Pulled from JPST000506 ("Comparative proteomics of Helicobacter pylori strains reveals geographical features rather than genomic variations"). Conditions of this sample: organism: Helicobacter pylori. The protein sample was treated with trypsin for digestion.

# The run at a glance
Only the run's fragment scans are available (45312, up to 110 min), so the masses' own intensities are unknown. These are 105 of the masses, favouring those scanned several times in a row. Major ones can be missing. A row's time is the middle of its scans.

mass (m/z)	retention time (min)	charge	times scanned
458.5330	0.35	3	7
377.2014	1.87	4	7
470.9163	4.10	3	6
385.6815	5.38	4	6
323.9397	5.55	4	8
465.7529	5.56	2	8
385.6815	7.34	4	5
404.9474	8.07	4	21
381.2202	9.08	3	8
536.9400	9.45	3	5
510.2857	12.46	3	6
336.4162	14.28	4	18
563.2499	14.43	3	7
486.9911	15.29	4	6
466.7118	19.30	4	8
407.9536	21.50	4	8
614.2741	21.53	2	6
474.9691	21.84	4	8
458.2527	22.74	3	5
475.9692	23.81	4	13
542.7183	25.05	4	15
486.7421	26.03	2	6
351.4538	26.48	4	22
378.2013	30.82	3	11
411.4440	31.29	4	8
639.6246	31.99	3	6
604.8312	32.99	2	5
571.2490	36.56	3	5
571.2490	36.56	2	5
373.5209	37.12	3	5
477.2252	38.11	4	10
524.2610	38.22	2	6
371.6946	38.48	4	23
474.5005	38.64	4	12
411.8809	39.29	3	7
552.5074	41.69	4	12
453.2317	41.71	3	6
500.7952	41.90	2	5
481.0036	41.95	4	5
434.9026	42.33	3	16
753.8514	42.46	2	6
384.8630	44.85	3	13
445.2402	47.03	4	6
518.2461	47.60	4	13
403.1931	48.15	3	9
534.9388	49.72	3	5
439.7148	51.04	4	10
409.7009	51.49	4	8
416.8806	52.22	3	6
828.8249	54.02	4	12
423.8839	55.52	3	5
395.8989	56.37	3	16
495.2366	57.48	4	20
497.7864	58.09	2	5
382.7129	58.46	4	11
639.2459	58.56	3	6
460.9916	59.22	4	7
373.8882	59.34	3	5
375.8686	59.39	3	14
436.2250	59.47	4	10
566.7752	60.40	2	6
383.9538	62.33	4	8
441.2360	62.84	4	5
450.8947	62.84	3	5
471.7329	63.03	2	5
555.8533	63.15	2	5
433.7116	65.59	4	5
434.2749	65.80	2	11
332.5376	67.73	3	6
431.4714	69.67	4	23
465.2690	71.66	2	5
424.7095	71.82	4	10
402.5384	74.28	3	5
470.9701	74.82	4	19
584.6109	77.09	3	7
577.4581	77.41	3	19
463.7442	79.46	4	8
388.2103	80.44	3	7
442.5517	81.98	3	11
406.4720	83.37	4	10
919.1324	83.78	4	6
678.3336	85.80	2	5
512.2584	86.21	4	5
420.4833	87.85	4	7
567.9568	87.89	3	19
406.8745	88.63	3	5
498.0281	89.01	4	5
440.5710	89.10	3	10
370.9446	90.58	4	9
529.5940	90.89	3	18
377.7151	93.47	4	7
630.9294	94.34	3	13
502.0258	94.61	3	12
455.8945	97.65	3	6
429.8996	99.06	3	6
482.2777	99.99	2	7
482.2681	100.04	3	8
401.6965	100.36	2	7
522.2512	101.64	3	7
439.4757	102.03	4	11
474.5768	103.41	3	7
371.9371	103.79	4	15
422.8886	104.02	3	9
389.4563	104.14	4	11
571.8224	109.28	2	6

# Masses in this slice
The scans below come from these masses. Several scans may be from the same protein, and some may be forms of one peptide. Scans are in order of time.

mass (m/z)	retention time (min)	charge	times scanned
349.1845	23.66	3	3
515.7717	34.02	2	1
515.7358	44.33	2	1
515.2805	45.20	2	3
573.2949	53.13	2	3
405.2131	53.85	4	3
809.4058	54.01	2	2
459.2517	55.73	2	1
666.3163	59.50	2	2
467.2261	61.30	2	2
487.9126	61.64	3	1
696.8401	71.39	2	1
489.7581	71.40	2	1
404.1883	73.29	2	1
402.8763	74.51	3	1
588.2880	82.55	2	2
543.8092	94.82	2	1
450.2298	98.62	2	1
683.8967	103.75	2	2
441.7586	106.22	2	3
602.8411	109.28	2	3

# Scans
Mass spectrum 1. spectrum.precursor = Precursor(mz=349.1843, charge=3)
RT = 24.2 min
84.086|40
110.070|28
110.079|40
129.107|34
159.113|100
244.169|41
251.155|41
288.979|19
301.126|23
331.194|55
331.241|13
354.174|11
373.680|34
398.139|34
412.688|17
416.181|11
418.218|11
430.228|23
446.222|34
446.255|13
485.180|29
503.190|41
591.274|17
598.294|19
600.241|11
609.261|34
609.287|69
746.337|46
Marked peaks: 159.113 is a2, 609.287 is y5, 331.194 is y3, 746.337 is y6, 244.169 is y2, 503.190 is int. HYDS, 373.680 is y6++, 446.222 is y4, 110.070 is Imm-H, 301.126 is int. HY, 591.274 is y5-H2O
Candidate: SVLHYDSPK
Probability correct: 0.99
Source protein: Phosphate acyltransferase (plsX, O24993)

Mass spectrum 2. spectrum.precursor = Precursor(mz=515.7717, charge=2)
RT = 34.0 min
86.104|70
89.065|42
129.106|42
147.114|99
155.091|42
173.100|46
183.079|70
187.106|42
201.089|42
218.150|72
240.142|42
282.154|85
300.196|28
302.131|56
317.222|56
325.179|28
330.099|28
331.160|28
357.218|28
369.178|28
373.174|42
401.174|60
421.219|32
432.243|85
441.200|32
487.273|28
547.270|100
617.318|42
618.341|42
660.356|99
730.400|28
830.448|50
Marked peaks: 547.270 is y5, 147.114 is y1, 660.356 is y6, 432.243 is y4, 218.150 is y2, 183.079 is b2-H2O, 317.222 is y3, 830.448 is y8, 201.089 is b2, 300.196 is y3-NH3
Candidate: EAVAIN[+0.9840]DVAK
Probability correct: 0.99
Source protein: Small ribosomal subunit protein bS20 (rpsT, Q9ZMZ1)

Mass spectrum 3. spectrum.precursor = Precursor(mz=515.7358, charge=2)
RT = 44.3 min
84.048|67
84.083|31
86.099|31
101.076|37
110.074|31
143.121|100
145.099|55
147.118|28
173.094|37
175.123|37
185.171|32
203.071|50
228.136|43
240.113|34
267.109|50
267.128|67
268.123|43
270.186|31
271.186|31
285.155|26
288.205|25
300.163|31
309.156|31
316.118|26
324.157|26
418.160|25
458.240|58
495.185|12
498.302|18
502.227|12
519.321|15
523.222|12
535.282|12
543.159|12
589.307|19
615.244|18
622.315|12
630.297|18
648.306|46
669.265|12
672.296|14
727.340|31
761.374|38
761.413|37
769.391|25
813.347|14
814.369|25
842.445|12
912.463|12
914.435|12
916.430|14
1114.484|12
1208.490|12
Marked peaks: 769.391 is y6, 916.430 is y7, 622.315 is y5, 535.282 is y4
Candidate: GGM[+15.9949]FSYPQK
Probability correct: 0.90
Source protein: Fructose-1,6-bisphosphatase class 1 (fbp, A0A0L0Q431)

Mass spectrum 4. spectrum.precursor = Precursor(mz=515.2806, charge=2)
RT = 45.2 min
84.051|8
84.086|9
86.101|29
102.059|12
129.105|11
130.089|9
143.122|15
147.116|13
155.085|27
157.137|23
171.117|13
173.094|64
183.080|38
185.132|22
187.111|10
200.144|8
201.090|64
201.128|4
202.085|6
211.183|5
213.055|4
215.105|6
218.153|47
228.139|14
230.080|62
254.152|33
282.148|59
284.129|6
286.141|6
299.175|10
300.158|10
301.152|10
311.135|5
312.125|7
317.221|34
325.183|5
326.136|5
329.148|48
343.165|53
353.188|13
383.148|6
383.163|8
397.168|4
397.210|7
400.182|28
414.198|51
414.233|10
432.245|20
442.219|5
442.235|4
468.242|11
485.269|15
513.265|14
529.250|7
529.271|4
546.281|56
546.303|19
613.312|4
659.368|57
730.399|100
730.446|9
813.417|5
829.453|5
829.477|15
Against scan 2, this peptide measures about 0.98 Da lighter. The peaks in common include scan 2's b2, y2, y3 and y4. Shifted by that mass: that scan's y5 to 546.281, y6 to 659.368, y8 to 829.477.
Marked peaks: 730.399 is y7, 173.094 is a2, 201.090 is b2, 282.148 is b3-H2O, 659.368 is y6, 546.281 is y5, 414.198 is int. AIND, 329.148 is int. NDV, 218.153 is y2, 317.221 is y3, 400.182 is int. NDVA, 432.245 is y4, 829.477 is y8, 353.188 is b4-H2O, 414.233 is y4-H2O, 300.158 is b3, 286.141 is int. DVA, 529.271 is y5-NH3
Candidate: EAVAINDVAK
Probability correct: 0.99
Source protein: Small ribosomal subunit protein bS20 (rpsT, Q9ZMZ1)

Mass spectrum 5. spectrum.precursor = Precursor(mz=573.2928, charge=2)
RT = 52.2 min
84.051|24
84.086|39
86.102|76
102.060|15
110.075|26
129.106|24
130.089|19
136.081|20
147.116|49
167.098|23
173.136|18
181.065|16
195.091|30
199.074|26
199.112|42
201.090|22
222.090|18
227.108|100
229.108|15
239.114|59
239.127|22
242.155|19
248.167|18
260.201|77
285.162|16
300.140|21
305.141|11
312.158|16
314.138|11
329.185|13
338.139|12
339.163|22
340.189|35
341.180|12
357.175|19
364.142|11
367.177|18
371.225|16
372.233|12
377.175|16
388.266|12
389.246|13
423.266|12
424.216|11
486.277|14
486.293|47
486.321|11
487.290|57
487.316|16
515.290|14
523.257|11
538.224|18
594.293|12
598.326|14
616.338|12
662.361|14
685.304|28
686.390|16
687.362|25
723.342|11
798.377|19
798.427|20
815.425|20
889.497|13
Marked peaks: 260.201 is y2, 239.114 is b2, 367.177 is b3, 594.293 is b6, 423.266 is y3, 523.257 is b5, 723.342 is b7
Candidate: THQGVAEYLK
Probability correct: 0.70
Source protein: Alkyl hydroperoxide reductase C (ahpC, P21762), if the peptide is right

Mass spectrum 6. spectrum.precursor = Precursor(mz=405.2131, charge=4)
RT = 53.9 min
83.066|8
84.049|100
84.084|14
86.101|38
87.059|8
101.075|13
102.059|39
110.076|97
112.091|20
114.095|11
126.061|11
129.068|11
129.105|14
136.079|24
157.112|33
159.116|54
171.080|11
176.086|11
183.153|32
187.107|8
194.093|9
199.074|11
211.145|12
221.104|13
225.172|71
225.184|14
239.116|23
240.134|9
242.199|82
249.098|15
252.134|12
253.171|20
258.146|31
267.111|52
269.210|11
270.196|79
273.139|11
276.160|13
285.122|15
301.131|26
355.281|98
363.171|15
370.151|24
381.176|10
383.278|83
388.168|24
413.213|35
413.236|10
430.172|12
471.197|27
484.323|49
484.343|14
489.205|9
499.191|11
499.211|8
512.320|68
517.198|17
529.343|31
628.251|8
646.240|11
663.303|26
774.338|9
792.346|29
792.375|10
Marked peaks: 355.281 is a3, 383.278 is b3, 242.199 is a2, 270.196 is b2, 512.320 is b4, 484.323 is a4, 413.213 is y3, 258.146 is y2-H2O, 792.346 is y6, 663.303 is y5, 388.168 is y6-NH3++, 276.160 is y2, 430.172 is int. YHE, 774.338 is y6-H2O
Candidate: RLLEQSVESYHEK
Probability correct: 0.99
Source protein: Fructose-1,6-bisphosphatase class 1 (fbp, A0A0L0Q431)

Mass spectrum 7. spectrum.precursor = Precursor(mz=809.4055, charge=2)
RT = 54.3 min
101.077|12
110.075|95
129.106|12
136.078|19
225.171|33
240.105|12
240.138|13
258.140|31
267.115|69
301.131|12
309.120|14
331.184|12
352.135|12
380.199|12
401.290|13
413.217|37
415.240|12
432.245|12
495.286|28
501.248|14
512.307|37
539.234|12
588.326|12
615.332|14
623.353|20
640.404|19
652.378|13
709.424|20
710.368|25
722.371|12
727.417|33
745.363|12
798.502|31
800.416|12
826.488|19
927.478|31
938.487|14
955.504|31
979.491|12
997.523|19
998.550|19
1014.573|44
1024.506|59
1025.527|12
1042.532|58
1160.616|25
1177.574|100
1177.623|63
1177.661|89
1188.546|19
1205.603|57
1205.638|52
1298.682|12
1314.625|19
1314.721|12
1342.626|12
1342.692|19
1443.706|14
Marked peaks: 110.075 is Imm-H, 1177.623 is a10, 1042.532 is b9, 1205.603 is b10, 413.217 is y3, 727.417 is b6, 955.504 is b8, 258.140 is y2-H2O, 495.286 is b4-NH3, 623.353 is b5-NH3, 826.488 is b7, 136.078 is Imm-Y, 1342.692 is b11, 938.487 is b8-NH3, 1443.706 is y12-H2O, 722.371 is y12-H2O++, 800.416 is precursor-H2O++, 1025.527 is b9-NH3
Candidate: RLLEQSVESYHEK
Probability correct: 0.95
Source protein: Fructose-1,6-bisphosphatase class 1 (fbp, A0A0L0Q431)

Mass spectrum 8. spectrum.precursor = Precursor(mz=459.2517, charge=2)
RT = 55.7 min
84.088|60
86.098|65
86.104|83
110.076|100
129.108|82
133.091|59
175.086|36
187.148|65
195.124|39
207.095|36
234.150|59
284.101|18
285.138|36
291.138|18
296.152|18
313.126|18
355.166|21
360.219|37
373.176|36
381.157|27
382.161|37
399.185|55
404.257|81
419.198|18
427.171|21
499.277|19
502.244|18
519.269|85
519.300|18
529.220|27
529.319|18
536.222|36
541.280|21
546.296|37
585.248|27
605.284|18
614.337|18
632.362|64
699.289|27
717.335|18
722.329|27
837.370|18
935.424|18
Marked peaks: no ion series assigned
Candidate: no peptide assigned

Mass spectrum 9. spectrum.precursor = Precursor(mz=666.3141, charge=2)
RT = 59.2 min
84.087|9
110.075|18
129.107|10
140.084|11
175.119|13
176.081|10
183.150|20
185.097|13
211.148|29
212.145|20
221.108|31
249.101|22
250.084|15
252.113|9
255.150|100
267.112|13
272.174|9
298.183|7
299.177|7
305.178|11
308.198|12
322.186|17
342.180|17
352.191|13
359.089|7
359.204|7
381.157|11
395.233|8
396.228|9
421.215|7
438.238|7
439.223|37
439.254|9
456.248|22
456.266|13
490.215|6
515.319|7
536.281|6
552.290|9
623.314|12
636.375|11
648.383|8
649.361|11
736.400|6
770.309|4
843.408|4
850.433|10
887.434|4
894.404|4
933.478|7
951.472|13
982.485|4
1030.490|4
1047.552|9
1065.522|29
Marked peaks: 1065.522 is y9, 249.101 is b2-H2O, 322.186 is y2, 175.119 is y1, 267.112 is b2, 951.472 is y8, 623.314 is y5, 381.157 is b3, 850.433 is y7, 933.478 is y8-H2O, 736.400 is y6
Candidate: EHNTNIATEFR
Probability correct: 0.99
Source protein: NCS2 family permease (HK440_06505, A0AAE7APL2)

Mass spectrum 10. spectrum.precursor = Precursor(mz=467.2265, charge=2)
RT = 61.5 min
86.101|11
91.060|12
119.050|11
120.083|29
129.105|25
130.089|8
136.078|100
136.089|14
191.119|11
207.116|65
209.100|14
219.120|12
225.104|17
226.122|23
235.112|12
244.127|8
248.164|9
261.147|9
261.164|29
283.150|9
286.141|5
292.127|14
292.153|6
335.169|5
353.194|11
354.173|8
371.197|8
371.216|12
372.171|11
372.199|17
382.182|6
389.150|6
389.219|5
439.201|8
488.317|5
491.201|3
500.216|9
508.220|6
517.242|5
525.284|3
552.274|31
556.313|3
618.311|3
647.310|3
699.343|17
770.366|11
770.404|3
Marked peaks: 136.078 is Imm-Y, 207.116 is a2, 552.274 is y4, 120.083 is Imm-F, 261.164 is y2, 129.105 is y1-H2O, 372.199 is y3-NH3, 699.343 is y5, 235.112 is b2, 244.127 is y2-NH3, 439.201 is int. FYQ, 130.089 is y1-NH3, 382.182 is b3, 389.219 is y3, 770.404 is y6
Candidate: YAFYQNK
Probability correct: 0.80
Source protein: a variant or close relative of Fructose-1,6-bisphosphatase class 1 (fbp, A0A0L0Q431), if the peptide is right

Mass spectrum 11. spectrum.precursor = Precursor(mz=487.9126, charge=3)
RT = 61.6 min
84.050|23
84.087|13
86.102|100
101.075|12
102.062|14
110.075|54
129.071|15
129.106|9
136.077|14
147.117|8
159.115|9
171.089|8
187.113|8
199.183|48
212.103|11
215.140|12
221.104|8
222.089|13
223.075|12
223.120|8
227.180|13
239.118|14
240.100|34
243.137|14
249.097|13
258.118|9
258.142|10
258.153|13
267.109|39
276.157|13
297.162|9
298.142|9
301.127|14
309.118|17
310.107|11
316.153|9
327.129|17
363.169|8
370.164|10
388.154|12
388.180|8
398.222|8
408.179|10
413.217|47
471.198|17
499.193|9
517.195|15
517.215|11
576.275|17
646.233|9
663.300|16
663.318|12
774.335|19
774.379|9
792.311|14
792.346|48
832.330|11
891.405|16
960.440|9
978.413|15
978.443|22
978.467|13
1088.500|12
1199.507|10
Against scan 6, the neutral mass is about 156.11 Da lighter. Recurring here: that scan's y2, y3, y5 and y6.
Marked peaks: 199.183 is a2, 792.346 is y6, 413.217 is y3, 978.443 is y8, 774.335 is y6-H2O, 576.275 is y4, 891.405 is y7, 136.077 is Imm-Y, 276.157 is y2, 1088.500 is y9-H2O, 663.318 is y5, 258.142 is y2-H2O, 960.440 is y8-H2O
Candidate: LLEQSVESYHEK
Probability correct: 0.99
Source protein: Fructose-1,6-bisphosphatase class 1 (fbp, A0A0L0Q431)

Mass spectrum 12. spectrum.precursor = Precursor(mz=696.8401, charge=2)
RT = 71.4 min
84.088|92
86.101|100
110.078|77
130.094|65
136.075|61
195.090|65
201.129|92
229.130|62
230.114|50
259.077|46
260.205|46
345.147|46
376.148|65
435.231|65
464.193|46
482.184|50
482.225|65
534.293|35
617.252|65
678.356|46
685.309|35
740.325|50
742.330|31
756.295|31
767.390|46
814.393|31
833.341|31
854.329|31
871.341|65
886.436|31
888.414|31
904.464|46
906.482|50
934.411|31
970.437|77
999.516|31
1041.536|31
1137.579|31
Marked peaks: 970.437 is b8, 376.148 is b3, 136.075 is Imm-Y, 767.390 is y6, 904.464 is y7, 886.436 is y7-H2O, 999.516 is y8-H2O
Candidate: VEM[+15.9949]IHTQDYIK
Probability correct: 0.90
Source protein: Phosphate acyltransferase (plsX, O24993)

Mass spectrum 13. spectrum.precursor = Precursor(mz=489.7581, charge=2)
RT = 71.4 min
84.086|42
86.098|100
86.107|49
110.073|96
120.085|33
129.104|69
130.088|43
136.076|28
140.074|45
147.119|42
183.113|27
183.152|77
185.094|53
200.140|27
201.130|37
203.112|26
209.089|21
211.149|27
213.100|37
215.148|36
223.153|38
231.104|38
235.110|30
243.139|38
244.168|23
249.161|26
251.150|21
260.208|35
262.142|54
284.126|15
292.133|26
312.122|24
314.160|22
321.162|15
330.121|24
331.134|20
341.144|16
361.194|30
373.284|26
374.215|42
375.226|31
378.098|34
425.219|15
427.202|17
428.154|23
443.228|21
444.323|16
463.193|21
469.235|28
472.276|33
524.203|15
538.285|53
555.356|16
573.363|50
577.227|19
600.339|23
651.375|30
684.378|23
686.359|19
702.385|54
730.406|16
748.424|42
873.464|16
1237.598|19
Marked peaks: 86.098 is Imm-L/I, 129.104 is y1-H2O, 262.142 is y2, 538.285 is y4, 130.088 is y1-NH3, 748.424 is y6, 375.226 is y3, 651.375 is y5, 136.076 is Imm-Y, 730.406 is y6-H2O
Candidate: ETPIYLDK
Probability correct: 0.99
Source protein: Metallophosphoesterase (F7218_01505, A0A7K1NYU0) (or a close relative)

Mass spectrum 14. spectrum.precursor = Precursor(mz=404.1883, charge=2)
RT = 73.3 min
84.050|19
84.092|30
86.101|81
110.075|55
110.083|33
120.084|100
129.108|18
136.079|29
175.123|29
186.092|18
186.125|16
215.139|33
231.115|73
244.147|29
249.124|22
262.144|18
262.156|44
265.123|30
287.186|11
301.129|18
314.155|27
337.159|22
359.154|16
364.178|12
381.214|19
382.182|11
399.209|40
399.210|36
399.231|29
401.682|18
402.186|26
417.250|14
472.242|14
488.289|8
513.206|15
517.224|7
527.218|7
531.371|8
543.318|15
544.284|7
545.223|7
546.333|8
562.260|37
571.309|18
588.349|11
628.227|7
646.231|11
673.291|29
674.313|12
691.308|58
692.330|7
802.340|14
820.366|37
Marked peaks: no ion series assigned
Candidate: no reliable match

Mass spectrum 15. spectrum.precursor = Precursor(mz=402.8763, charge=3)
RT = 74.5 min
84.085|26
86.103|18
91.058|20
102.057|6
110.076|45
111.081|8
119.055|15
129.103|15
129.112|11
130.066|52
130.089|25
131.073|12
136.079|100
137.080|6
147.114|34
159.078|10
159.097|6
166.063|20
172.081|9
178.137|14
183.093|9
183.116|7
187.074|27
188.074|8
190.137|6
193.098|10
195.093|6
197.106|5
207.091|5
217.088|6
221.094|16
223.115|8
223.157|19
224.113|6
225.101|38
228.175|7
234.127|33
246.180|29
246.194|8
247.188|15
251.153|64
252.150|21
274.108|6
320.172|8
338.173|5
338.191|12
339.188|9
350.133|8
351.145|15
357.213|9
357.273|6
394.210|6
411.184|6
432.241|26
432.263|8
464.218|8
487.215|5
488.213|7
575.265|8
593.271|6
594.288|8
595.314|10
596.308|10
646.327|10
Marked peaks: no ion series assigned
Candidate: none found

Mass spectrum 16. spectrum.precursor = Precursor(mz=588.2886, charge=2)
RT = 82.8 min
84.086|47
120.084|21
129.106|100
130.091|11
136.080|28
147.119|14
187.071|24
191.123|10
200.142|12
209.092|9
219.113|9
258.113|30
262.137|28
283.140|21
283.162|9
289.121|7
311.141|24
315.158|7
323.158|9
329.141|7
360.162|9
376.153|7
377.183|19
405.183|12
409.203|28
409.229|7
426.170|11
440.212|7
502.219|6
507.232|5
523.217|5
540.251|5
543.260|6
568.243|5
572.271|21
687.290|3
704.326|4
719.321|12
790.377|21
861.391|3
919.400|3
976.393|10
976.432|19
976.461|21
Marked peaks: 409.203 is y3, 262.137 is y2, 120.084 is Imm-F, 790.377 is y6, 572.271 is y4, 976.432 is y8, 200.142 is b2, 440.212 is b5-NH3
Candidate: AKGEAFYFDK
Probability correct: 0.99
Source protein: Fructose-1,6-bisphosphatase class 1 (fbp, A0A0L0Q431)

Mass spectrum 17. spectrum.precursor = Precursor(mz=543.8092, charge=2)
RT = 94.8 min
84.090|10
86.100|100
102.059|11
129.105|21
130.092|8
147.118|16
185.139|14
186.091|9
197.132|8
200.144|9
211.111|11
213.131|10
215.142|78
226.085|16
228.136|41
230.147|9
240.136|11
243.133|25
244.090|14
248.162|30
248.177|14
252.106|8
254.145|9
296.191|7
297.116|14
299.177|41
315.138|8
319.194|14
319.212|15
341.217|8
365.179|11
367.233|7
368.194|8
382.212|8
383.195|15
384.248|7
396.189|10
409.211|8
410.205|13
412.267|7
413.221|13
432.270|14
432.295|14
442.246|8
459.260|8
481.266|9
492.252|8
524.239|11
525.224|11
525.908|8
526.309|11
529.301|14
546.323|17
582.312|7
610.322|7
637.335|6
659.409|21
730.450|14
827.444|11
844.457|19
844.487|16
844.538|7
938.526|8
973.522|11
Marked peaks: 215.142 is a2, 248.162 is y2, 243.133 is b2, 659.409 is y6, 546.323 is y5, 844.487 is y8, 319.194 is y3, 730.450 is y7, 529.301 is y5-NH3, 410.205 is b4-H2O, 973.522 is y9, 230.147 is y2-H2O, 341.217 is int. LNL, 637.335 is b6-H2O
Candidate: IENALNLATK
Probability correct: 0.99
Source protein: a variant or close relative of RelA/SpoT family protein (F7218_07255, A0A7K1P1Q0)

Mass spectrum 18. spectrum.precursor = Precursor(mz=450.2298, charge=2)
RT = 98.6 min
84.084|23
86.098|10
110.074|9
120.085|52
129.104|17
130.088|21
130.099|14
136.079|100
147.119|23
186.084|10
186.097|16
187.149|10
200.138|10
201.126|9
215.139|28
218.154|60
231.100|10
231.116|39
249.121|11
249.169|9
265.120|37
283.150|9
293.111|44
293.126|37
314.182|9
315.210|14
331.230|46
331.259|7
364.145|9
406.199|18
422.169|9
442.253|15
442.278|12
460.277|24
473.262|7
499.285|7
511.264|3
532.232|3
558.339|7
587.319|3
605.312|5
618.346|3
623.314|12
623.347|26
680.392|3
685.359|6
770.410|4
Marked peaks: 218.154 is y2, 331.230 is y3, 623.347 is y5, 460.277 is y4, 130.088 is y1-NH3, 406.199 is int. YEL, 129.104 is y1-H2O, 249.121 is a2, 86.098 is Imm-L/I, 200.138 is y2-H2O, 422.169 is b3-H2O, 201.126 is y2-NH3, 770.410 is y6
Candidate: EFYELAK
Probability correct: 0.99
Source protein: RelA/SpoT family protein (F7218_07255, A0A7K1P1Q0)

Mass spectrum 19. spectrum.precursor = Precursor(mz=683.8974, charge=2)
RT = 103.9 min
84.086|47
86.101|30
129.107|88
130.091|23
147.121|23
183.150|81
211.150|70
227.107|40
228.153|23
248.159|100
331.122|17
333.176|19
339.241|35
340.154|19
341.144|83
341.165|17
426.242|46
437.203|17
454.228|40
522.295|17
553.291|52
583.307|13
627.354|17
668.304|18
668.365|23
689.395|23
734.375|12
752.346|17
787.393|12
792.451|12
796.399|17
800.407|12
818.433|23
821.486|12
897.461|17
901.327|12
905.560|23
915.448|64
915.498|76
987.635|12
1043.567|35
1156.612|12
Marked peaks: 248.159 is y2, 341.144 is int. PEN, 183.150 is a2, 454.228 is int. PENI, 339.241 is int. PLK, 1043.567 is y9, 689.395 is y6, 818.433 is y7, 905.560 is b8, 897.461 is y8-H2O, 522.295 is y9++, 627.354 is y11++, 792.451 is b7, 800.407 is y7-H2O
Candidate: LPLKPENIVDTK
Probability correct: 0.99
Source protein: UDP-3-O-acyl-N-acetylglucosamine deacetylase (lpxC, A0AAW9KP48)

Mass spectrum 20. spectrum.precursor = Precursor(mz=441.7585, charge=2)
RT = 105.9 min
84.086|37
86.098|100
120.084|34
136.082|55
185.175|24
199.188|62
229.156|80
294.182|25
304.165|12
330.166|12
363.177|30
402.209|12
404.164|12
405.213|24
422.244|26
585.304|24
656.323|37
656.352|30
Marked peaks: 86.098 is Imm-L/I, 656.352 is y5, 422.244 is y3, 294.182 is y2, 405.213 is y3-NH3, 585.304 is y4
Candidate: IIAYQFK
Probability correct: 0.98
Source protein: UTP--glucose-1-phosphate uridylyltransferase (galU, A0A0K9MLR4)

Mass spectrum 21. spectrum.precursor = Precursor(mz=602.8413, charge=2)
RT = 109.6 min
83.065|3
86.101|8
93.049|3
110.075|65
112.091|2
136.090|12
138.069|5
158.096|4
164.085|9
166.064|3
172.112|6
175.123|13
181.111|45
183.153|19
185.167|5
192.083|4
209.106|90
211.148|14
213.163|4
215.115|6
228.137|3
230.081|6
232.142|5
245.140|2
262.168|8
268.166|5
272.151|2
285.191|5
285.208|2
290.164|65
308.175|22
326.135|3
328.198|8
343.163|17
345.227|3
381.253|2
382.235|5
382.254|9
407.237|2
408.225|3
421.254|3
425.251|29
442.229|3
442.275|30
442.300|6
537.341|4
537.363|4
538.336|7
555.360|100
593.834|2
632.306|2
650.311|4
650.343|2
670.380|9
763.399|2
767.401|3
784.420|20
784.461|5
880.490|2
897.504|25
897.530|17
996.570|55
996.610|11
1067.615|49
Marked peaks: 555.360 is y5, 209.106 is b2, 290.164 is b3-H2O, 996.570 is y9, 1067.615 is y10, 181.111 is a2, 442.275 is y4, 425.251 is y4-NH3, 897.504 is y8, 308.175 is b3, 784.420 is y7, 343.163 is int. IND, 670.380 is y6, 328.198 is y3-NH3, 538.336 is y5-NH3, 215.115 is y2-NH3, 268.166 is int. PLG, 232.142 is y2, 442.229 is int. VIND, 767.401 is y7-NH3, 345.227 is y3, 421.254 is b4, 632.306 is b6-H2O, 880.490 is y8-NH3, 593.834 is precursor-H2O++, 763.399 is b7
Candidate: HAVINDLPLGR
Probability correct: 0.99
Source protein: Alkyl hydroperoxide reductase C (ahpC, P21762)

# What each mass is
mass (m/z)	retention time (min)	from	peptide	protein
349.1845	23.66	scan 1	SVLHYDSPK	plsX
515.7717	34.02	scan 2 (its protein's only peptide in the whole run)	EAVAIN[+0.9840]DVAK	rpsT (rests on one peptide)
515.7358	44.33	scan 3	GGM[+15.9949]FSYPQK	fbp
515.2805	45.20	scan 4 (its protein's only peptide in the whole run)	EAVAINDVAK	rpsT (rests on one peptide)
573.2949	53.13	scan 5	THQGVAEYLK (uncertain)	ahpC, if the peptide is right
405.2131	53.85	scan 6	RLLEQSVESYHEK	fbp
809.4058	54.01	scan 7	RLLEQSVESYHEK	fbp
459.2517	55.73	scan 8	unknown	-
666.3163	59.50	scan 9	EHNTNIATEFR	NCS2 family permease (A0AAE7APL2)
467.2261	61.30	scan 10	YAFYQNK (uncertain)	a variant or close relative of fbp, if the peptide is right
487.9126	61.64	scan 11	LLEQSVESYHEK	fbp
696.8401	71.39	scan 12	VEM[+15.9949]IHTQDYIK	plsX
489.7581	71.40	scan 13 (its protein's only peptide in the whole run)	ETPIYLDK	Metallophosphoesterase (A0A7K1NYU0) (or a close relative) (rests on one peptide)
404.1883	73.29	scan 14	unknown	-
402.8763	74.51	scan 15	unknown	-
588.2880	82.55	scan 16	AKGEAFYFDK	fbp
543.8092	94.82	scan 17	IENALNLATK	a variant or close relative of RelA/SpoT family protein (A0A7K1P1Q0)
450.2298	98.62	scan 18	EFYELAK	RelA/SpoT family protein (A0A7K1P1Q0)
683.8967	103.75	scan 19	LPLKPENIVDTK	lpxC
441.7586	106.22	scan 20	IIAYQFK	galU
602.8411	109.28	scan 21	HAVINDLPLGR	ahpC

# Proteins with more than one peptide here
- Scans 1 and 12: 2 peptides of Phosphate acyltransferase (plsX, O24993). These scans cover residues 53-63 and 162-170 of its 337 residues.
- Scans 3, 6, 7, 11 and 16: 4 peptides of Fructose-1,6-bisphosphatase class 1 (fbp, A0A0L0Q431). These scans cover residues 217-225, 243-252 and 257-269 of its 290 residues. Scan 10 may belong here too.
- Scans 17 and 18: 2 peptides of RelA/SpoT family protein (F7218_07255, A0A7K1P1Q0) or of its close relatives.